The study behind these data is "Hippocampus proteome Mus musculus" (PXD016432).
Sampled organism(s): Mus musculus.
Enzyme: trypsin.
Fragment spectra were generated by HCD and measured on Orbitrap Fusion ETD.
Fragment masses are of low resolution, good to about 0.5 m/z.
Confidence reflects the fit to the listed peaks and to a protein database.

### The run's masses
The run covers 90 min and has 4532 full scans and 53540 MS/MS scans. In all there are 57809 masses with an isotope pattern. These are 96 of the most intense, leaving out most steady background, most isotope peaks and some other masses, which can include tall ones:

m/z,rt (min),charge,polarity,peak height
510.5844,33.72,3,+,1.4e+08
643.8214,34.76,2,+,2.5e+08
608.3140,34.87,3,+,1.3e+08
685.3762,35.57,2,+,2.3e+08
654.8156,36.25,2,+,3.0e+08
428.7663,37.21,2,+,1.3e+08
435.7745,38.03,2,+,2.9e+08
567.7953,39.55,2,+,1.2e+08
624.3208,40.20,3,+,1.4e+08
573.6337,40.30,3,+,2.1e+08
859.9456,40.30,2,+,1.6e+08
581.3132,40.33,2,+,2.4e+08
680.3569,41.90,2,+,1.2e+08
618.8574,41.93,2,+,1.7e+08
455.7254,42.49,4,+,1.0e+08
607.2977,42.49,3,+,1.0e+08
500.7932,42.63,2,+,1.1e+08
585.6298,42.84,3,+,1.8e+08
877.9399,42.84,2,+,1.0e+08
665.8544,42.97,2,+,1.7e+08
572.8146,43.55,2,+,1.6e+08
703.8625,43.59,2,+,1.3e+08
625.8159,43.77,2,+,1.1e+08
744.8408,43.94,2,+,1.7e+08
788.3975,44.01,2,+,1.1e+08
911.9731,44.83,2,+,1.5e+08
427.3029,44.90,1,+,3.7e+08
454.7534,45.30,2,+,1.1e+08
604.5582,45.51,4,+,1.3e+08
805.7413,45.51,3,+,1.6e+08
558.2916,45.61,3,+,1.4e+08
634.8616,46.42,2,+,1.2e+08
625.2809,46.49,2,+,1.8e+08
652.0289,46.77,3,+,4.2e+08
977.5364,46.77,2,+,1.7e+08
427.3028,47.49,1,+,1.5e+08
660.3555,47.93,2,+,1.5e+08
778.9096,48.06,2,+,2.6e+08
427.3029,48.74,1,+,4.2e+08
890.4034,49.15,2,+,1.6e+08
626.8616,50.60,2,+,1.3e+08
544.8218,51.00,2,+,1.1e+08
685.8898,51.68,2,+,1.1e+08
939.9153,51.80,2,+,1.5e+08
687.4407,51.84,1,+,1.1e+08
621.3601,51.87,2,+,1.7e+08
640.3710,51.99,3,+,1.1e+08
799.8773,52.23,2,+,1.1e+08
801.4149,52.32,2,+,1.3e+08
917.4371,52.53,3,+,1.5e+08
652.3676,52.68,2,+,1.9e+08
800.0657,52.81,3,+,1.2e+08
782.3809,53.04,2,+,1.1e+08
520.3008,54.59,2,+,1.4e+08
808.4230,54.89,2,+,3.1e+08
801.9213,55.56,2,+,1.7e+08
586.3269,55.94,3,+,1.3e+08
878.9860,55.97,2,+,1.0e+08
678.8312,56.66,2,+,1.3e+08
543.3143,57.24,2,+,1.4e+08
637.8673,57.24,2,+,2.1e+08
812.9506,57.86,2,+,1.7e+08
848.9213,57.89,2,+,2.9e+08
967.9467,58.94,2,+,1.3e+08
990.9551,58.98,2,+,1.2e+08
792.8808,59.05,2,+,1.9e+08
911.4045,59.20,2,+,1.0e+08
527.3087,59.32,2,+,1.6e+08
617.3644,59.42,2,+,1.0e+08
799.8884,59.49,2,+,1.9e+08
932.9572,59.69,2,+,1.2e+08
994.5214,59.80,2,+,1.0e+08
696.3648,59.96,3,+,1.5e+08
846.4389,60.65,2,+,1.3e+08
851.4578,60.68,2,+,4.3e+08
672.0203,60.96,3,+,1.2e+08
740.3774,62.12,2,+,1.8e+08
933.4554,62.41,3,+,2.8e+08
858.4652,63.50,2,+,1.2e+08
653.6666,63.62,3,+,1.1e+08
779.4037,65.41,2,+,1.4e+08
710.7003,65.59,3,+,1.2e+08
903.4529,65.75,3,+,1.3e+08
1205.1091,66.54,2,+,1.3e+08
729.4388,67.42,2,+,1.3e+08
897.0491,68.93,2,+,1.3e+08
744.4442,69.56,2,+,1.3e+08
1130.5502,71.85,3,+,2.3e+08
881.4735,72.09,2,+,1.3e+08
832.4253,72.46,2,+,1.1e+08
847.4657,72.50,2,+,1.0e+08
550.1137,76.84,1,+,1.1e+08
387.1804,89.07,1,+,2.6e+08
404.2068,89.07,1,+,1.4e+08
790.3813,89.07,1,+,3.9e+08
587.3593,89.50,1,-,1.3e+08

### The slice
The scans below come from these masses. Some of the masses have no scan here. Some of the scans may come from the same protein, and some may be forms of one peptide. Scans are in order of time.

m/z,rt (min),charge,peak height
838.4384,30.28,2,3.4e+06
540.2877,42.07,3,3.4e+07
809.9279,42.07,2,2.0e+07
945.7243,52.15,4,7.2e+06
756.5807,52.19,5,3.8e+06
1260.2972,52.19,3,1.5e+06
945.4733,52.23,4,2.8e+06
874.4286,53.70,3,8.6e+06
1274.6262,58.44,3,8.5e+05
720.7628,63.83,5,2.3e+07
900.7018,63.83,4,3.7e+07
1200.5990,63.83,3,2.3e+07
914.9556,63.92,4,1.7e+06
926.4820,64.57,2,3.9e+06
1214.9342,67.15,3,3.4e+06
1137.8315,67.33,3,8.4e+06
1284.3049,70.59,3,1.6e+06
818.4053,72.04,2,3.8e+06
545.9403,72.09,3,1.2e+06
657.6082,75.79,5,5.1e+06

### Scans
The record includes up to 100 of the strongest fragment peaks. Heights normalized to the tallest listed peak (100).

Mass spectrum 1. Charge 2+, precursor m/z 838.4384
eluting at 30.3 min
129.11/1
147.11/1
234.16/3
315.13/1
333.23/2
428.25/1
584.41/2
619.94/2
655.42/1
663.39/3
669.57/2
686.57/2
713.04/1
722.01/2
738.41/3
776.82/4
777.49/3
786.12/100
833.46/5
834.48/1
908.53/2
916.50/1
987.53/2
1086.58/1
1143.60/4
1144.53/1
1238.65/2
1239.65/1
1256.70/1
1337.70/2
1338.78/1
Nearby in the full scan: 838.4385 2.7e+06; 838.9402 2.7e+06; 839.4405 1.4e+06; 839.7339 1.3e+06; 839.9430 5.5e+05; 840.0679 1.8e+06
Peptide call: KADIGVAM[Carbamidomethyl]GIAGSDVSK
Chance of being right: 0.40
Other possibilities: none of these, probability 0.60
Protein: Sodium/potassium-transporting ATPase subunit alpha-3 (Atp1a3, Q6PIC6), if the peptide is right
Ion assignments: 129.11 -> y1-H2O | 147.11 -> y1 | 234.16 -> y2 | 333.23 -> y3 | 428.25 -> b4 | 584.41 -> b6 | 655.42 -> b7 | 663.39 -> y7 | 722.01 -> b15 2+ | 833.46 -> y9 | 834.48 -> y9 M+1

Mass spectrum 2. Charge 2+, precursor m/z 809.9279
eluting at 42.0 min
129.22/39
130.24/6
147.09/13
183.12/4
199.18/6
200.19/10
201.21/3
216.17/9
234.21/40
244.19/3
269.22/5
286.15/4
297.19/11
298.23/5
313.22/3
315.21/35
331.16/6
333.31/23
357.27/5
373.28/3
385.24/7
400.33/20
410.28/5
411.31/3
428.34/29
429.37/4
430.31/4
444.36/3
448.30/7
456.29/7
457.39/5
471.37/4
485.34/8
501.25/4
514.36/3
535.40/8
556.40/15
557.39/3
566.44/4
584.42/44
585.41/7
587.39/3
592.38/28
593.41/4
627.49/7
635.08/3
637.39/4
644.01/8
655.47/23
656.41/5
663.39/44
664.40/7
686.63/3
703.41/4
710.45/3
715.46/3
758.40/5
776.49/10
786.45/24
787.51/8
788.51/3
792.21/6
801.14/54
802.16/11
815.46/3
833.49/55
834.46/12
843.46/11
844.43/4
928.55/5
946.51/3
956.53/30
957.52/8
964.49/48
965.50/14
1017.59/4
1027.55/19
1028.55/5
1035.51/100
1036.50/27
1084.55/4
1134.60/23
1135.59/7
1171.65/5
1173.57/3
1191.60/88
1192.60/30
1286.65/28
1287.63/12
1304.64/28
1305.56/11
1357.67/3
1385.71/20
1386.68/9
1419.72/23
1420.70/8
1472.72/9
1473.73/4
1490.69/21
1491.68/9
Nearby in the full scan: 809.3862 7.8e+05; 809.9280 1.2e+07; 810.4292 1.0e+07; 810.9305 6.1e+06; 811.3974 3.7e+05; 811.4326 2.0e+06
Peptide call: KADIGVAMGIAGSDVSK
Chance of being right: 0.99
Protein: Sodium/potassium-transporting ATPase subunit alpha-3 (Atp1a3, Q6PIC6)
Ion assignments: 129.22 -> y1-H2O | 147.09 -> y1 | 183.12 -> b2-NH3 | 200.19 -> b2 | 216.17 -> y2-H2O | 234.21 -> y2 | 297.19 -> b3-H2O | 315.21 -> b3 | 333.31 -> y3 | 400.33 -> a4 | 410.28 -> b4-H2O | 428.34 -> b4 | 429.37 -> b4 M+1 | 448.30 -> y4 | 485.34 -> b5 | 535.40 -> y5 | 556.40 -> a6 | 566.44 -> b6-H2O | 584.42 -> b6 | 585.41 -> b6 M+1 | 592.38 -> y6 | 593.41 -> y6 M+1 | 627.49 -> a7 | 637.39 -> b7-H2O | 655.47 -> b7 | 656.41 -> b7 M+1 | 663.39 -> y7 | 664.40 -> y7 M+1 | 710.45 -> y15 2+ | 776.49 -> y8 | 786.45 -> b8 | 787.51 -> b8 M+1 | 801.14 -> precursor-H2O 2+ | 833.49 -> y9 | 834.46 -> y9 M+1 | 843.46 -> b9 | 844.43 -> b9 M+1 | 928.55 -> a10 | 946.51 -> y10-H2O | 956.53 -> b10 | 957.52 -> b10 M+1 | 964.49 -> y10 | 965.50 -> y10 M+1 | 1017.59 -> y11-H2O | 1027.55 -> b11 | 1028.55 -> b11 M+1 | 1035.51 -> y11 | 1036.50 -> y11 M+1 | 1084.55 -> b12 | 1134.60 -> y12 | 1135.59 -> y12 M+1 | 1171.65 -> b13 | 1173.57 -> y13-H2O | 1191.60 -> y13 | 1192.60 -> y13 M+1 | 1286.65 -> b14 | 1287.63 -> b14 M+1 | 1304.64 -> y14 | 1305.56 -> y14 M+1 | 1385.71 -> b15 | 1386.68 -> b15 M+1 | 1419.72 -> y15 | 1420.70 -> y15 M+1 | 1472.72 -> b16 | 1490.69 -> y16 | 1491.68 -> y16 M+1

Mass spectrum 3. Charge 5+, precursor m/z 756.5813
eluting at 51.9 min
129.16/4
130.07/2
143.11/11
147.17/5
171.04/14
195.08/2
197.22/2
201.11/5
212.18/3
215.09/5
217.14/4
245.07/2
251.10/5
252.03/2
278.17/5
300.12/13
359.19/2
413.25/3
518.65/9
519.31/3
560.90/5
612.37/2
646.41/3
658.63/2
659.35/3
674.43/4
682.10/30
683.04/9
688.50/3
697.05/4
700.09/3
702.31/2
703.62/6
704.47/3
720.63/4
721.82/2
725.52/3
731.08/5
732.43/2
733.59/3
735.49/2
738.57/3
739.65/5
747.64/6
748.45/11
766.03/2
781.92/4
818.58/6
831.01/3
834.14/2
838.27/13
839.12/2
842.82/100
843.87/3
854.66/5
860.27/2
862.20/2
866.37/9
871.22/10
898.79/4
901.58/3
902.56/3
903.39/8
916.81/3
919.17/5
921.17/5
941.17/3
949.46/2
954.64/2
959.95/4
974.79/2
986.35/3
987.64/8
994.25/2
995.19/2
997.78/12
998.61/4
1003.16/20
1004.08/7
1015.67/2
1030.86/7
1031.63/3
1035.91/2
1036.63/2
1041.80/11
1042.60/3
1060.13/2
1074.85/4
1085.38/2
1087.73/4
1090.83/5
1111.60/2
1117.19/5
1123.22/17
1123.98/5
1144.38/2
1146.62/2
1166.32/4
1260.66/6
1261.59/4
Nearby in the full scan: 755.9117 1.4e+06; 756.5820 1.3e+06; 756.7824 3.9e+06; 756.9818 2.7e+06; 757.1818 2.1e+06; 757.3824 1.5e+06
Peptide call: VAEIPFNSTNKYQLSIHETEDPNDNRYLLVMK
Chance of being right: 0.99
Protein: Sodium/potassium-transporting ATPase subunit alpha-3 (Atp1a3, Q6PIC6)
Ion assignments: 143.11 -> a2 | 147.17 -> y1 | 171.04 -> b2 | 278.17 -> y2 | 300.12 -> b3 | 413.25 -> b4 | 518.65 -> y8 2+ | 682.10 -> y11 2+ | 748.45 -> y6-H2O | 1041.80 -> y26 3+ | 1123.22 -> y28 3+

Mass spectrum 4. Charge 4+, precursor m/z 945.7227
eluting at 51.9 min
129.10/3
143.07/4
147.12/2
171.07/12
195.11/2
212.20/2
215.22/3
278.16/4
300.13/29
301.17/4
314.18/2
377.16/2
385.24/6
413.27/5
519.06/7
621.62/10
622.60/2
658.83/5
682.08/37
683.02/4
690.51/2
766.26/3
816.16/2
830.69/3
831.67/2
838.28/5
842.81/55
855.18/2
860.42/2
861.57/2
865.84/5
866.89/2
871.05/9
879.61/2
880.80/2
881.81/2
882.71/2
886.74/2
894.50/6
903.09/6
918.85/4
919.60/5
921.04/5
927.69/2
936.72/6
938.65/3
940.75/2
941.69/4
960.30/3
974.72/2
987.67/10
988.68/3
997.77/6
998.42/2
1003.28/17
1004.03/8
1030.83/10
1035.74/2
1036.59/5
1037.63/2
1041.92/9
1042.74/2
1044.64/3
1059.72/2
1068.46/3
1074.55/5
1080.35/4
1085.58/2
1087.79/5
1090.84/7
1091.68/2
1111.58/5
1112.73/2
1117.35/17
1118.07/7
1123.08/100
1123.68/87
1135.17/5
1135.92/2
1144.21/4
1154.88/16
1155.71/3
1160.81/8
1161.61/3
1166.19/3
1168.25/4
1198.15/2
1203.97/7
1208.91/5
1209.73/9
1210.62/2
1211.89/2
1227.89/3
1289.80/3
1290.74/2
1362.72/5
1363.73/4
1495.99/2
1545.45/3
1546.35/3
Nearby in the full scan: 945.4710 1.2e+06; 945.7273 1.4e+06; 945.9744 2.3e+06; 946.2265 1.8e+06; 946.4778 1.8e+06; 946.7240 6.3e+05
Peptide call: VAEIPFN[Deamidated]STNKYQLSIHETEDPNDNRYLLVMK
Chance of being right: 0.30
Other possibilities: VAEIPFNSTN[Deamidated]KYQLSIHETEDPNDNRYLLVMK, probability 0.25; VAEIPFNSTNKYQLSIHETEDPNDN[Deamidated]RYLLVMK, probability 0.10; VAEIPFNSTNKYQ[Deamidated]LSIHETEDPNDNRYLLVMK, probability 0.10; none of these, probability 0.25
Same sequence; the site is what is uncertain.
Protein: Sodium/potassium-transporting ATPase subunit alpha-3 (Atp1a3, Q6PIC6), if the peptide is right
Ion assignments (best match): 143.07 -> a2 | 147.12 -> y1 | 171.07 -> b2 | 278.16 -> y2 | 300.13 -> b3 | 377.16 -> y3 | 413.27 -> b4 | 682.08 -> y11 2+ | 987.67 -> y16 2+ | 1036.59 -> y8 | 1037.63 -> y8 M+1 | 1041.92 -> y26 3+ | 1074.55 -> b10 | 1117.35 -> y28-H2O 3+ | 1123.08 -> y28 3+ | 1144.21 -> y19 2+ | 1154.88 -> y29-H2O 3+ | 1209.73 -> b21 2+ | 1289.80 -> y21 2+ | 1362.72 -> y11 | 1363.73 -> y11 M+1

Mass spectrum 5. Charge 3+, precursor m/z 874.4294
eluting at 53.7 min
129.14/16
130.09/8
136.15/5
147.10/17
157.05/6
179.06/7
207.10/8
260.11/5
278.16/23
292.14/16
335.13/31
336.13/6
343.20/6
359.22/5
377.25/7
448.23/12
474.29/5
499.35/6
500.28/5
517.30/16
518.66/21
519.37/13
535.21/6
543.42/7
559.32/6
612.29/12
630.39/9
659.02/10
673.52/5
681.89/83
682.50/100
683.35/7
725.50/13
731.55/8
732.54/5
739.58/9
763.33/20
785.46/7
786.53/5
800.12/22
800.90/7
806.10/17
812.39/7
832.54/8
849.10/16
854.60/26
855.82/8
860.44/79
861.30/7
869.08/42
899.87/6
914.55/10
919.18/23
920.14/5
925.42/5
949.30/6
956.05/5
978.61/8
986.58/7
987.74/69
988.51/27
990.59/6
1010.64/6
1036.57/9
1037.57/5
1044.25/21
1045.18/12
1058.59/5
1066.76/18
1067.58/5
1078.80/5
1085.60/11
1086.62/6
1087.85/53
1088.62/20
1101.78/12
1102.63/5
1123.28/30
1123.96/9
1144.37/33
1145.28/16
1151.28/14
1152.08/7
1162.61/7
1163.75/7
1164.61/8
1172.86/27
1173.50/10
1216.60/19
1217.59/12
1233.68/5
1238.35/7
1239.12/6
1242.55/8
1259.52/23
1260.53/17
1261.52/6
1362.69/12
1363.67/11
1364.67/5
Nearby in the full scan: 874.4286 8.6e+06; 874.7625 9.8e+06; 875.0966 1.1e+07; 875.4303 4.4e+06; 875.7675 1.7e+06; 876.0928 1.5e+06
Against scan 3, the neutral mass is about 1157.60 Da lighter. Recurring here: scan 3's y1, y2 and y11 2+.
Peptide call: [Carbamyl]-YQLSIHETEDPNDNRYLLVMK
Chance of being right: 0.80
Other possibilities: none of these, probability 0.20
Protein: Sodium/potassium-transporting ATPase subunit alpha-3 (Atp1a3, Q6PIC6), if the peptide is right
Ion assignments: 129.14 -> y1-H2O | 136.15 -> Imm-Y | 147.10 -> y1 | 179.06 -> a1 | 207.10 -> b1 | 260.11 -> y2-H2O | 278.16 -> y2 | 335.13 -> b2 | 359.22 -> y3-H2O | 377.25 -> y3 | 448.23 -> b3 | 517.30 -> b4-H2O | 535.21 -> b4 | 630.39 -> b10 2+ or b5-H2O | 659.02 -> y16 3+ | 681.89 -> y11 2+ | 725.50 -> y18 3+ | 739.58 -> y12 2+ | 763.33 -> y19 3+ | 785.46 -> b6 | 806.10 -> y20 3+ | 854.60 -> y14 2+ | 914.55 -> b7 | 919.18 -> y15 2+ | 987.74 -> y16 2+ | 1036.57 -> y8 | 1037.57 -> y8 M+1 | 1044.25 -> y17 2+ | 1066.76 -> b17 2+ | 1087.85 -> y18 2+ | 1123.28 -> b18 2+ | 1144.37 -> y19 2+ or b9 | 1172.86 -> b19 2+ | 1242.55 -> b10-NH3 | 1259.52 -> b10 | 1260.53 -> b10 M+1 | 1362.69 -> y11 | 1363.67 -> y11 M+1

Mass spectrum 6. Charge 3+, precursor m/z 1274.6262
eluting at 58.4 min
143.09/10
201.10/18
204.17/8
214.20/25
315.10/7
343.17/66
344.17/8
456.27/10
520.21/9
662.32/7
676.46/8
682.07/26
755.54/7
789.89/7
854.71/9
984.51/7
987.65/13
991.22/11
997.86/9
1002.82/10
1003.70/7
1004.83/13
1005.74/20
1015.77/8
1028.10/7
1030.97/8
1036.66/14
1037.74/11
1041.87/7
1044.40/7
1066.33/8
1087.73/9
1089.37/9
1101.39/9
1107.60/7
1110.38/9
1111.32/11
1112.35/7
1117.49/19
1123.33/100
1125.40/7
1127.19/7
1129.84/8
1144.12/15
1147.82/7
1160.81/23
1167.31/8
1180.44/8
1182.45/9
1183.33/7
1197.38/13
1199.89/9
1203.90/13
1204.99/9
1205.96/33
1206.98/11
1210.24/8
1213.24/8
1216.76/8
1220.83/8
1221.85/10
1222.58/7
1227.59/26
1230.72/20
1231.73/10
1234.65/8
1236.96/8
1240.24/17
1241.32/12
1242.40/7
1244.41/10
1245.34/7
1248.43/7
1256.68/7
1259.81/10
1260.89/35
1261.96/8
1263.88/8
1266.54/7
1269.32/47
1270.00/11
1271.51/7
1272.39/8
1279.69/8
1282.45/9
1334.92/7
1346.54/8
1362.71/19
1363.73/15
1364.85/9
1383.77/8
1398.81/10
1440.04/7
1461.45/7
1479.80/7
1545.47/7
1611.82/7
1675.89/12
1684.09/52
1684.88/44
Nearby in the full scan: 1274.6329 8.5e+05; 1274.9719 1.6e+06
Peptide call: [Carbamyl]-VAEIPFNSTNKYQLSIHETEDPNDNRYLLVMK
Chance of being right: 0.40
Other possibilities: none of these, probability 0.60
Protein: Sodium/potassium-transporting ATPase subunit alpha-3 (Atp1a3, Q6PIC6), if the peptide is right
Ion assignments: 143.09 -> b1 | 214.20 -> b2 | 315.10 -> a3 | 343.17 -> b3 | 456.27 -> b4 | 682.07 -> y11 2+ | 987.65 -> y16 2+ | 1036.66 -> y8 | 1037.74 -> y8 M+1 | 1087.73 -> y18 2+ | 1123.33 -> y28 3+ | 1144.12 -> y19 2+ | 1160.81 -> y29 3+ | 1182.45 -> b30 3+ | 1203.90 -> y30 3+ | 1216.76 -> a11 | 1227.59 -> b11-NH3 or y31 3+ | 1230.72 -> b21 2+ | 1362.71 -> y11 | 1363.73 -> y11 M+1 | 1461.45 -> y24 2+ | 1684.09 -> y28 2+

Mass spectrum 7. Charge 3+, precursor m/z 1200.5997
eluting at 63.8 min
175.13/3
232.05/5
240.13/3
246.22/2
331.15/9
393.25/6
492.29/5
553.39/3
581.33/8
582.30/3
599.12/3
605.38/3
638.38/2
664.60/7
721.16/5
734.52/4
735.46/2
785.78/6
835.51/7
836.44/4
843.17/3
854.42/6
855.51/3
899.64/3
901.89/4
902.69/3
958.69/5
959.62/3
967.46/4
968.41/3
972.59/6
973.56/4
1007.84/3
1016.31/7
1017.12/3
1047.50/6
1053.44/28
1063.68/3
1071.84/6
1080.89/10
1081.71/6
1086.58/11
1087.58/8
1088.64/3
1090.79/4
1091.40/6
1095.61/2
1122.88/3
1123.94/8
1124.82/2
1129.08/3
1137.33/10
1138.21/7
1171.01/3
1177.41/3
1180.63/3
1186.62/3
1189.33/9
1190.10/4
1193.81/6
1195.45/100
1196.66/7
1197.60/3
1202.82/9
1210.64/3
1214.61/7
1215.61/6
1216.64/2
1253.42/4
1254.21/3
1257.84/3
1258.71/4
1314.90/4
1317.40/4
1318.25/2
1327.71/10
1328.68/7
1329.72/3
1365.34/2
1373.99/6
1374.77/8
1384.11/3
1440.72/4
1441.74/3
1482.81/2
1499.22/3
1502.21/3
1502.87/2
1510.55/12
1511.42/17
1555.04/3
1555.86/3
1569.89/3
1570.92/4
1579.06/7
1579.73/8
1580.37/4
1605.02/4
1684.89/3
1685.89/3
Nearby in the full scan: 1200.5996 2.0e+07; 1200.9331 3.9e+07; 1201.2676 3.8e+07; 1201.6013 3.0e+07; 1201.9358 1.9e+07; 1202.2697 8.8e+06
Peptide call: AC[Carbamidomethyl]VIHGTDLKDFTSEQIDEILQNHTEIVFAR
Chance of being right: 0.99
Protein: Sodium/potassium-transporting ATPase subunit alpha-3 (Atp1a3, Q6PIC6)
Ion assignments: 175.13 -> y1 | 232.05 -> b2 | 246.22 -> y2 | 331.15 -> b3 | 393.25 -> y3 | 492.29 -> y4 | 581.33 -> b5 | 582.30 -> b5 M+1 | 605.38 -> y5 | 638.38 -> b6 | 734.52 -> y6 | 835.51 -> y7 | 854.42 -> b8 | 855.51 -> b8 M+1 | 899.64 -> y15 2+ | 901.89 -> b16 2+ | 967.46 -> b9 | 968.41 -> b9 M+1 | 972.59 -> y8 | 973.56 -> y8 M+1 | 1080.89 -> b19 2+ | 1086.58 -> y9 | 1087.58 -> y9 M+1 | 1095.61 -> b10 | 1137.33 -> b20 2+ | 1195.45 -> y20 2+ | 1210.64 -> b11 | 1214.61 -> y10 | 1215.61 -> y10 M+1 | 1327.71 -> y11 | 1328.68 -> y11 M+1 | 1510.55 -> y26 2+ | 1569.89 -> y13

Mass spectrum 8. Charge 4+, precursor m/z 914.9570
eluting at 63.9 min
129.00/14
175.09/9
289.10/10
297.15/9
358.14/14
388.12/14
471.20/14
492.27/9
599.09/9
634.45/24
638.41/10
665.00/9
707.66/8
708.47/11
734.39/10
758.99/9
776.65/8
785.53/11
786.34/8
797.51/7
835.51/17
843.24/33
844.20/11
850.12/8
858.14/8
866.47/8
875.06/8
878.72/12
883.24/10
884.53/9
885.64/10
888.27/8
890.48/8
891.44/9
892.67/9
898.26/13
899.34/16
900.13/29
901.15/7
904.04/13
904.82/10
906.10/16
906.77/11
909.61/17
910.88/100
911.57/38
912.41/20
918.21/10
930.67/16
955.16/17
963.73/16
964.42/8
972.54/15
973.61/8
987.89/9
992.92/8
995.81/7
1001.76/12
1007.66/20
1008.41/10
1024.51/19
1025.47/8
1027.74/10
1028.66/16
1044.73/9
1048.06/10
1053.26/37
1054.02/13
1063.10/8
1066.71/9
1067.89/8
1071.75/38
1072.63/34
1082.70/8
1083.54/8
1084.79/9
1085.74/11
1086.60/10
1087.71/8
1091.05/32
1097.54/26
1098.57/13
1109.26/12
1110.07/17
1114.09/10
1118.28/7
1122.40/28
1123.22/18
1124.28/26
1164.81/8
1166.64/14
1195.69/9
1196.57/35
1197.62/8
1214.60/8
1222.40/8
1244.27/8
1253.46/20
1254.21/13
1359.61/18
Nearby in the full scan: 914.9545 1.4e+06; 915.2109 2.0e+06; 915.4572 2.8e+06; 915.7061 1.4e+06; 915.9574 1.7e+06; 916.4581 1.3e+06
Relative to scan 7, this peptide measures about 57.02 Da heavier. Shared peaks include scan 7's y1, y4, y6, y7, y8, y10 and y20 2+. Shifted by that mass: that scan's b2 to 289.10, b3 to 388.12, b5 to 638.41, b8 to 911.57, b9 to 1024.51.
Peptide call: [Carbamidomethyl]-AC[Carbamidomethyl]VIHGTDLKDFTSEQIDEILQNHTEIVFAR
Chance of being right: 0.85
Other possibilities: none of these, probability 0.15
Protein: Sodium/potassium-transporting ATPase subunit alpha-3 (Atp1a3, Q6PIC6)
Ion assignments: 129.00 -> b1 | 175.09 -> y1 | 289.10 -> b2 | 388.12 -> b3 | 492.27 -> y4 | 634.45 -> b11 2+ | 638.41 -> b5 | 734.39 -> y6 | 785.53 -> y13 2+ | 797.51 -> y20 3+ | 835.51 -> y7 | 843.24 -> y14 2+ | 866.47 -> b15 2+ | 878.72 -> y22 3+ | 911.57 -> b8 | 912.41 -> b8 M+1 | 930.67 -> b16 2+ | 963.73 -> y16 2+ | 972.54 -> y8 | 973.61 -> y8 M+1 | 1024.51 -> b9 | 1025.47 -> b9 M+1 | 1044.73 -> b18 2+ | 1053.26 -> y27 3+ | 1071.75 -> y18 2+ | 1091.05 -> y28 3+ | 1109.26 -> b19 2+ | 1122.40 -> y19 2+ | 1195.69 -> y20 2+ | 1196.57 -> y10-H2O | 1197.62 -> y10-H2O M+1 | 1214.60 -> y10 | 1222.40 -> b21 2+ | 1244.27 -> y21-H2O 2+ | 1253.46 -> y21 2+

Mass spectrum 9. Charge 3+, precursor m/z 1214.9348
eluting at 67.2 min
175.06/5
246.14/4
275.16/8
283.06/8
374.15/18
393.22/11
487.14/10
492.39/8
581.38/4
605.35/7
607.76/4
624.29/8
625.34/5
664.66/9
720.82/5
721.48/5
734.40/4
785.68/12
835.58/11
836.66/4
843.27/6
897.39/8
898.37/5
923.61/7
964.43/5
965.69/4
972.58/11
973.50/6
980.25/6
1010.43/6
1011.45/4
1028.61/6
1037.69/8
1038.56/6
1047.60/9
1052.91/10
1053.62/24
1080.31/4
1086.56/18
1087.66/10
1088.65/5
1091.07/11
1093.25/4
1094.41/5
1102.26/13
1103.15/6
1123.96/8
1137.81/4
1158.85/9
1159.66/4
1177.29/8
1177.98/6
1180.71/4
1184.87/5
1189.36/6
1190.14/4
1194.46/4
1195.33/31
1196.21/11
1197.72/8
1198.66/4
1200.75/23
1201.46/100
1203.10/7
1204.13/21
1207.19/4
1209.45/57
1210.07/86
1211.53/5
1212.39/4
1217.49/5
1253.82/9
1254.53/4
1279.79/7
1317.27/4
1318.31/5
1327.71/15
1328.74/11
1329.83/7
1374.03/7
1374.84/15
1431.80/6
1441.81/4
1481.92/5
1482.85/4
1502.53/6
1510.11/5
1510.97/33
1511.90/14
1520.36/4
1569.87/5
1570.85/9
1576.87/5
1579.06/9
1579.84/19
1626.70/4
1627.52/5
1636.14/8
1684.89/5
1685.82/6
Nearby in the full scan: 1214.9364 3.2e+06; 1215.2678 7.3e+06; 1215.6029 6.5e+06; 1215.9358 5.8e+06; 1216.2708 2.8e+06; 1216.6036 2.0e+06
Relative to scan 8, the neutral mass is about 14.02 Da lighter. The peaks in common include scan 8's y1, y4, y6, y7, y8, y13 2+, y20 2+ and y27 3+. Moved by the same mass: that scan's b2 to 275.16, b3 to 374.15, b5 to 624.29, b8 to 897.39, b9 to 1010.43.
Peptide call: [Carbamyl]-AC[Carbamidomethyl]VIHGTDLKDFTSEQIDEILQNHTEIVFAR
Chance of being right: 0.65
Other possibilities: none of these, probability 0.35
Protein: Sodium/potassium-transporting ATPase subunit alpha-3 (Atp1a3, Q6PIC6), if the peptide is right
Ion assignments: 175.06 -> y1 | 246.14 -> y2 | 275.16 -> b2 | 374.15 -> b3 | 393.22 -> y3 | 487.14 -> b4 | 492.39 -> y4 | 605.35 -> y5 | 624.29 -> b5 | 664.66 -> y11 2+ | 734.40 -> y6 | 785.68 -> y13 2+ | 835.58 -> y7 | 836.66 -> y7 M+1 | 897.39 -> b8 | 898.37 -> b8 M+1 | 923.61 -> b16 2+ | 972.58 -> y8 | 973.50 -> y8 M+1 | 1010.43 -> b9 | 1011.45 -> b9 M+1 | 1037.69 -> b18 2+ | 1052.91 -> y27 3+ | 1086.56 -> y9 | 1087.66 -> y9 M+1 | 1102.26 -> b19 2+ | 1123.96 -> y29 3+ | 1158.85 -> b20 2+ | 1177.29 -> y30 3+ | 1195.33 -> y20 2+ | 1317.27 -> y22 2+ | 1327.71 -> y11 | 1328.74 -> y11 M+1 | 1481.92 -> y25 2+ | 1569.87 -> y13 | 1579.06 -> y27 2+

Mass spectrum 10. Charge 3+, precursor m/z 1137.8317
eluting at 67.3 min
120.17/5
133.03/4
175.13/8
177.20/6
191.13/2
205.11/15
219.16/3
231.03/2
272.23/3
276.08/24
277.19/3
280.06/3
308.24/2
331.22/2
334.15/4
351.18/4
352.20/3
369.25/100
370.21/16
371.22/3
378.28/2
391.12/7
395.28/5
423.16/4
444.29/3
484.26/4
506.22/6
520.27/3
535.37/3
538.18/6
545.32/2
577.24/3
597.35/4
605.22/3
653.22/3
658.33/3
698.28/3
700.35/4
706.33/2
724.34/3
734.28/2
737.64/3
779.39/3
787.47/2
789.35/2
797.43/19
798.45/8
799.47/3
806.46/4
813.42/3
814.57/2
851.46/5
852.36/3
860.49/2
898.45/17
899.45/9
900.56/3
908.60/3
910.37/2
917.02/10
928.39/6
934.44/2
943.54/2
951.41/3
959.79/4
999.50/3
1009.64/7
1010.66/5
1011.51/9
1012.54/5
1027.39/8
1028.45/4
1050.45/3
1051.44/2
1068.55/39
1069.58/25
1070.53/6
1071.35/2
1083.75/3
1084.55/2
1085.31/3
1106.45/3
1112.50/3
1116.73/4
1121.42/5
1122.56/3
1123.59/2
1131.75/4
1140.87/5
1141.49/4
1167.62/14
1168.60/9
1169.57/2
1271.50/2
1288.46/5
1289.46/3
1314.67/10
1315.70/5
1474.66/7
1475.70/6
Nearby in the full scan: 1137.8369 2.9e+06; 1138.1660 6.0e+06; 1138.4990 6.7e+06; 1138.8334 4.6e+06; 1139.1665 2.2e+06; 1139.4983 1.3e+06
Peptide call: GFAFDC[Carbamidomethyl]DDVNFTTDNLC[Carbamidomethyl]FVGLM[Carbamidomethyl]SMIDPPR
Chance of being right: 0.60
Other possibilities: GFAFDC[Carbamidomethyl]DDVNFTTDNLC[Carbamidomethyl]FVGLMSM[Carbamidomethyl]IDPPR, probability 0.10; none of these, probability 0.30
Same sequence; the site is what is uncertain.
Protein: Sodium/potassium-transporting ATPase subunit alpha-3 (Atp1a3, Q6PIC6), if the peptide is right
Ion assignments (best match): 120.17 -> Imm-F | 175.13 -> y1 | 177.20 -> a2 | 205.11 -> b2 | 272.23 -> y2 | 276.08 -> b3 | 351.18 -> y3-H2O | 369.25 -> y3 | 370.21 -> y3 M+1 | 423.16 -> b4 | 484.26 -> y4 | 520.27 -> b5-H2O | 538.18 -> b5 | 597.35 -> y5 | 698.28 -> b6 | 797.43 -> y7-H2O | 798.45 -> y7-H2O M+1 | 813.42 -> b7 | 917.02 -> b16 2+ | 928.39 -> b8 | 1027.39 -> b9 | 1028.45 -> b9 M+1 | 1141.49 -> b10 | 1271.50 -> b11-NH3 | 1288.46 -> b11 | 1289.46 -> b11 M+1

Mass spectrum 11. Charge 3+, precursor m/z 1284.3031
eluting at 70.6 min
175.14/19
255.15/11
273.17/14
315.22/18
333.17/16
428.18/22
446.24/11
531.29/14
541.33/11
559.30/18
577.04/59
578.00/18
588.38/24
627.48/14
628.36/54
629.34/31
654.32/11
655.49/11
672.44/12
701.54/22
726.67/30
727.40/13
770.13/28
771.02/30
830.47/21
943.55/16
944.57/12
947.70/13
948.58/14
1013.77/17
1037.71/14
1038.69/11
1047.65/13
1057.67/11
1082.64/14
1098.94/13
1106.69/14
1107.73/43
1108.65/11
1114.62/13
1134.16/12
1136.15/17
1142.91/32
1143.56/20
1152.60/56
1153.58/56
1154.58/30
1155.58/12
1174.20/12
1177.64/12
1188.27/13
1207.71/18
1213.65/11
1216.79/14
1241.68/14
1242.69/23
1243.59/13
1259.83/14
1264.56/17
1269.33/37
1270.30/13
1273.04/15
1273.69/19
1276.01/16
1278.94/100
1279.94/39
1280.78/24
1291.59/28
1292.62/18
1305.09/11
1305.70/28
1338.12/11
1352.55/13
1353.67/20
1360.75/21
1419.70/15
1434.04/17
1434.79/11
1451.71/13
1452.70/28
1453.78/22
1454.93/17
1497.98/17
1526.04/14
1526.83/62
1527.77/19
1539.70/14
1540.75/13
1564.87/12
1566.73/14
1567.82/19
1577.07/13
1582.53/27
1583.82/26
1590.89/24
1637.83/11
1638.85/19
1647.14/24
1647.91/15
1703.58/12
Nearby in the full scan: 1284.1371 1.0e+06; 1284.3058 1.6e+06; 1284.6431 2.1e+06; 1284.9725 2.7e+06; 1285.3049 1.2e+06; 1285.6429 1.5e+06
Peptide call: C[Carbamidomethyl]ATILLQGKEQPLDEEMKEAFQNAYLELGGLGER
Chance of being right: 0.99
Protein: Sodium/potassium-transporting ATPase subunit alpha-3 (Atp1a3, Q6PIC6)
Ion assignments: 175.14 -> y1 | 333.17 -> b3 | 428.18 -> b4-H2O | 446.24 -> b4 | 531.29 -> y5 | 541.33 -> b5-H2O | 559.30 -> b5 | 588.38 -> y6 | 654.32 -> b6-H2O | 672.44 -> b6 | 701.54 -> y7 | 726.67 -> b13 2+ | 830.47 -> y8 | 943.55 -> y9 | 944.57 -> y9 M+1 | 1013.77 -> y18 2+ | 1106.69 -> y10 | 1107.73 -> b19 2+ | 1114.62 -> b10 | 1136.15 -> y30 3+ | 1142.91 -> y20 2+ or b20 2+ | 1177.64 -> y11 | 1207.71 -> b21-H2O 2+ or y32 3+ | 1216.79 -> b21 2+ | 1242.69 -> b11 | 1243.59 -> b11 M+1 | 1273.69 -> y12-H2O | 1291.59 -> y12 | 1292.62 -> y12 M+1 | 1305.09 -> y23 2+ | 1338.12 -> b23 2+ | 1419.70 -> y13 | 1434.04 -> y25 2+ | 1452.70 -> b13 | 1453.78 -> b13 M+1 | 1497.98 -> y26 2+ | 1566.73 -> y14 | 1567.82 -> b14 | 1637.83 -> y15 | 1647.14 -> y29 2+ | 1703.58 -> y30 2+

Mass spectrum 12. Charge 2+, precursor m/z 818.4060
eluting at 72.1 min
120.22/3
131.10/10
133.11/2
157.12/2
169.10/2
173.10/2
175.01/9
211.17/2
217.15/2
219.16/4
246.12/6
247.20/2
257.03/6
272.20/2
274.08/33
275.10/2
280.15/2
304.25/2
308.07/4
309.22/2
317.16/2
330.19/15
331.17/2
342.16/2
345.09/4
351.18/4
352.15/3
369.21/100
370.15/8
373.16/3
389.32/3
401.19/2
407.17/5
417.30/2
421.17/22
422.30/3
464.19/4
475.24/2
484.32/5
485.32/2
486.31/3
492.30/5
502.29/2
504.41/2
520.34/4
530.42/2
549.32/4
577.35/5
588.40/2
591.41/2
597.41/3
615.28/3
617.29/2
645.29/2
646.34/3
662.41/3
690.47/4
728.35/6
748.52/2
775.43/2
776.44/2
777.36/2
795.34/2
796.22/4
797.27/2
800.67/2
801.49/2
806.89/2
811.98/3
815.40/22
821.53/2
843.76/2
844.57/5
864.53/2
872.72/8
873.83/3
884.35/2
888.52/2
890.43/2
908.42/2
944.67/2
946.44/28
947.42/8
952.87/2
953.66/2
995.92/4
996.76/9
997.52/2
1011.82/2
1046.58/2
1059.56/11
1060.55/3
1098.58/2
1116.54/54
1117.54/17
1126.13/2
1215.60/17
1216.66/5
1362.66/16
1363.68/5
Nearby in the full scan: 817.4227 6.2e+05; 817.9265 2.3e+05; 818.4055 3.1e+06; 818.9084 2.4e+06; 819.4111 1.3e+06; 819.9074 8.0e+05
Peptide call: LC[Carbamidomethyl]FVGLMSMIDPPR
Chance of being right: 0.99
Protein: Sodium/potassium-transporting ATPase subunit alpha-3 (Atp1a3, Q6PIC6) (or a close relative)
Ion assignments: 157.12 -> y1-H2O | 175.01 -> y1 | 246.12 -> a2 | 272.20 -> y2 | 274.08 -> b2 | 351.18 -> y3-H2O | 369.21 -> y3 | 370.15 -> y3 M+1 | 421.17 -> b3 | 422.30 -> b3 M+1 | 484.32 -> y4 | 485.32 -> y4 M+1 | 492.30 -> a4 | 520.34 -> b4 | 549.32 -> a5 | 577.35 -> b5 | 597.41 -> y5 | 662.41 -> a6 | 690.47 -> b6 | 728.35 -> y6 | 815.40 -> y7 | 890.43 -> b8-H2O | 908.42 -> b8 | 946.44 -> y8 | 947.42 -> y8 M+1 | 1059.56 -> y9 | 1060.55 -> y9 M+1 | 1116.54 -> y10 | 1117.54 -> y10 M+1 | 1215.60 -> y11 | 1216.66 -> y11 M+1 | 1362.66 -> y12 | 1363.68 -> y12 M+1

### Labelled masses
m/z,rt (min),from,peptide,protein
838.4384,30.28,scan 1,KADIGVAM[Carbamidomethyl]GIAGSDVSK (only a guess),"Atp1a3, if the peptide is right"
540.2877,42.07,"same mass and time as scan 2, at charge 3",KADIGVAMGIAGSDVSK,Atp1a3
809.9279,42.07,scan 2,KADIGVAMGIAGSDVSK,Atp1a3
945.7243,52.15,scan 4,VAEIPFN[Deamidated]STNKYQLSIHETEDPNDNRYLLVMK (only a guess),"Atp1a3, if the peptide is right"
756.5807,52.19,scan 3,VAEIPFNSTNKYQLSIHETEDPNDNRYLLVMK,Atp1a3
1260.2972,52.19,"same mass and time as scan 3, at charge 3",VAEIPFNSTNKYQLSIHETEDPNDNRYLLVMK,Atp1a3
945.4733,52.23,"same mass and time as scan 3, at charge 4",VAEIPFNSTNKYQLSIHETEDPNDNRYLLVMK,Atp1a3
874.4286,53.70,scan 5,[Carbamyl]-YQLSIHETEDPNDNRYLLVMK (uncertain),"Atp1a3, if the peptide is right"
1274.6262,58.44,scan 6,[Carbamyl]-VAEIPFNSTNKYQLSIHETEDPNDNRYLLVMK (only a guess),"Atp1a3, if the peptide is right"
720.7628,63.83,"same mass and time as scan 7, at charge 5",AC[Carbamidomethyl]VIHGTDLKDFTSEQIDEILQNHTEIVFAR,Atp1a3
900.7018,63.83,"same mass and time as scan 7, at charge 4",AC[Carbamidomethyl]VIHGTDLKDFTSEQIDEILQNHTEIVFAR,Atp1a3
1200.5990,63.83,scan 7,AC[Carbamidomethyl]VIHGTDLKDFTSEQIDEILQNHTEIVFAR,Atp1a3
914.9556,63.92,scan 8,[Carbamidomethyl]-AC[Carbamidomethyl]VIHGTDLKDFTSEQIDEILQNHTEIVFAR,Atp1a3
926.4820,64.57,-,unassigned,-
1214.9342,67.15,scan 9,[Carbamyl]-AC[Carbamidomethyl]VIHGTDLKDFTSEQIDEILQNHTEIVFAR (uncertain),"Atp1a3, if the peptide is right"
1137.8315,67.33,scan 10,GFAFDC[Carbamidomethyl]DDVNFTTDNLC[Carbamidomethyl]FVGLM[Carbamidomethyl]SMIDPPR (uncertain),"Atp1a3, if the peptide is right"
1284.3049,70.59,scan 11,C[Carbamidomethyl]ATILLQGKEQPLDEEMKEAFQNAYLELGGLGER,Atp1a3
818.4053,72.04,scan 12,LC[Carbamidomethyl]FVGLMSMIDPPR,Atp1a3 (or a close relative)
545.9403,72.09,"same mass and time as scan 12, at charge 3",LC[Carbamidomethyl]FVGLMSMIDPPR,Atp1a3 (or a close relative)
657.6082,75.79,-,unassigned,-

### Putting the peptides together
- Scans 2, 3, 7, 8, 11 and 12: 5 peptides of Sodium/potassium-transporting ATPase subunit alpha-3 (Atp1a3, Q6PIC6). These scans cover residues 467-498, 508-541, 573-586, 652-682 and 717-733 of its 1013 residues. 1 of the peptides could also come from a close relative. Scans 1, 4, 5, 6, 9 and 10 may belong here too.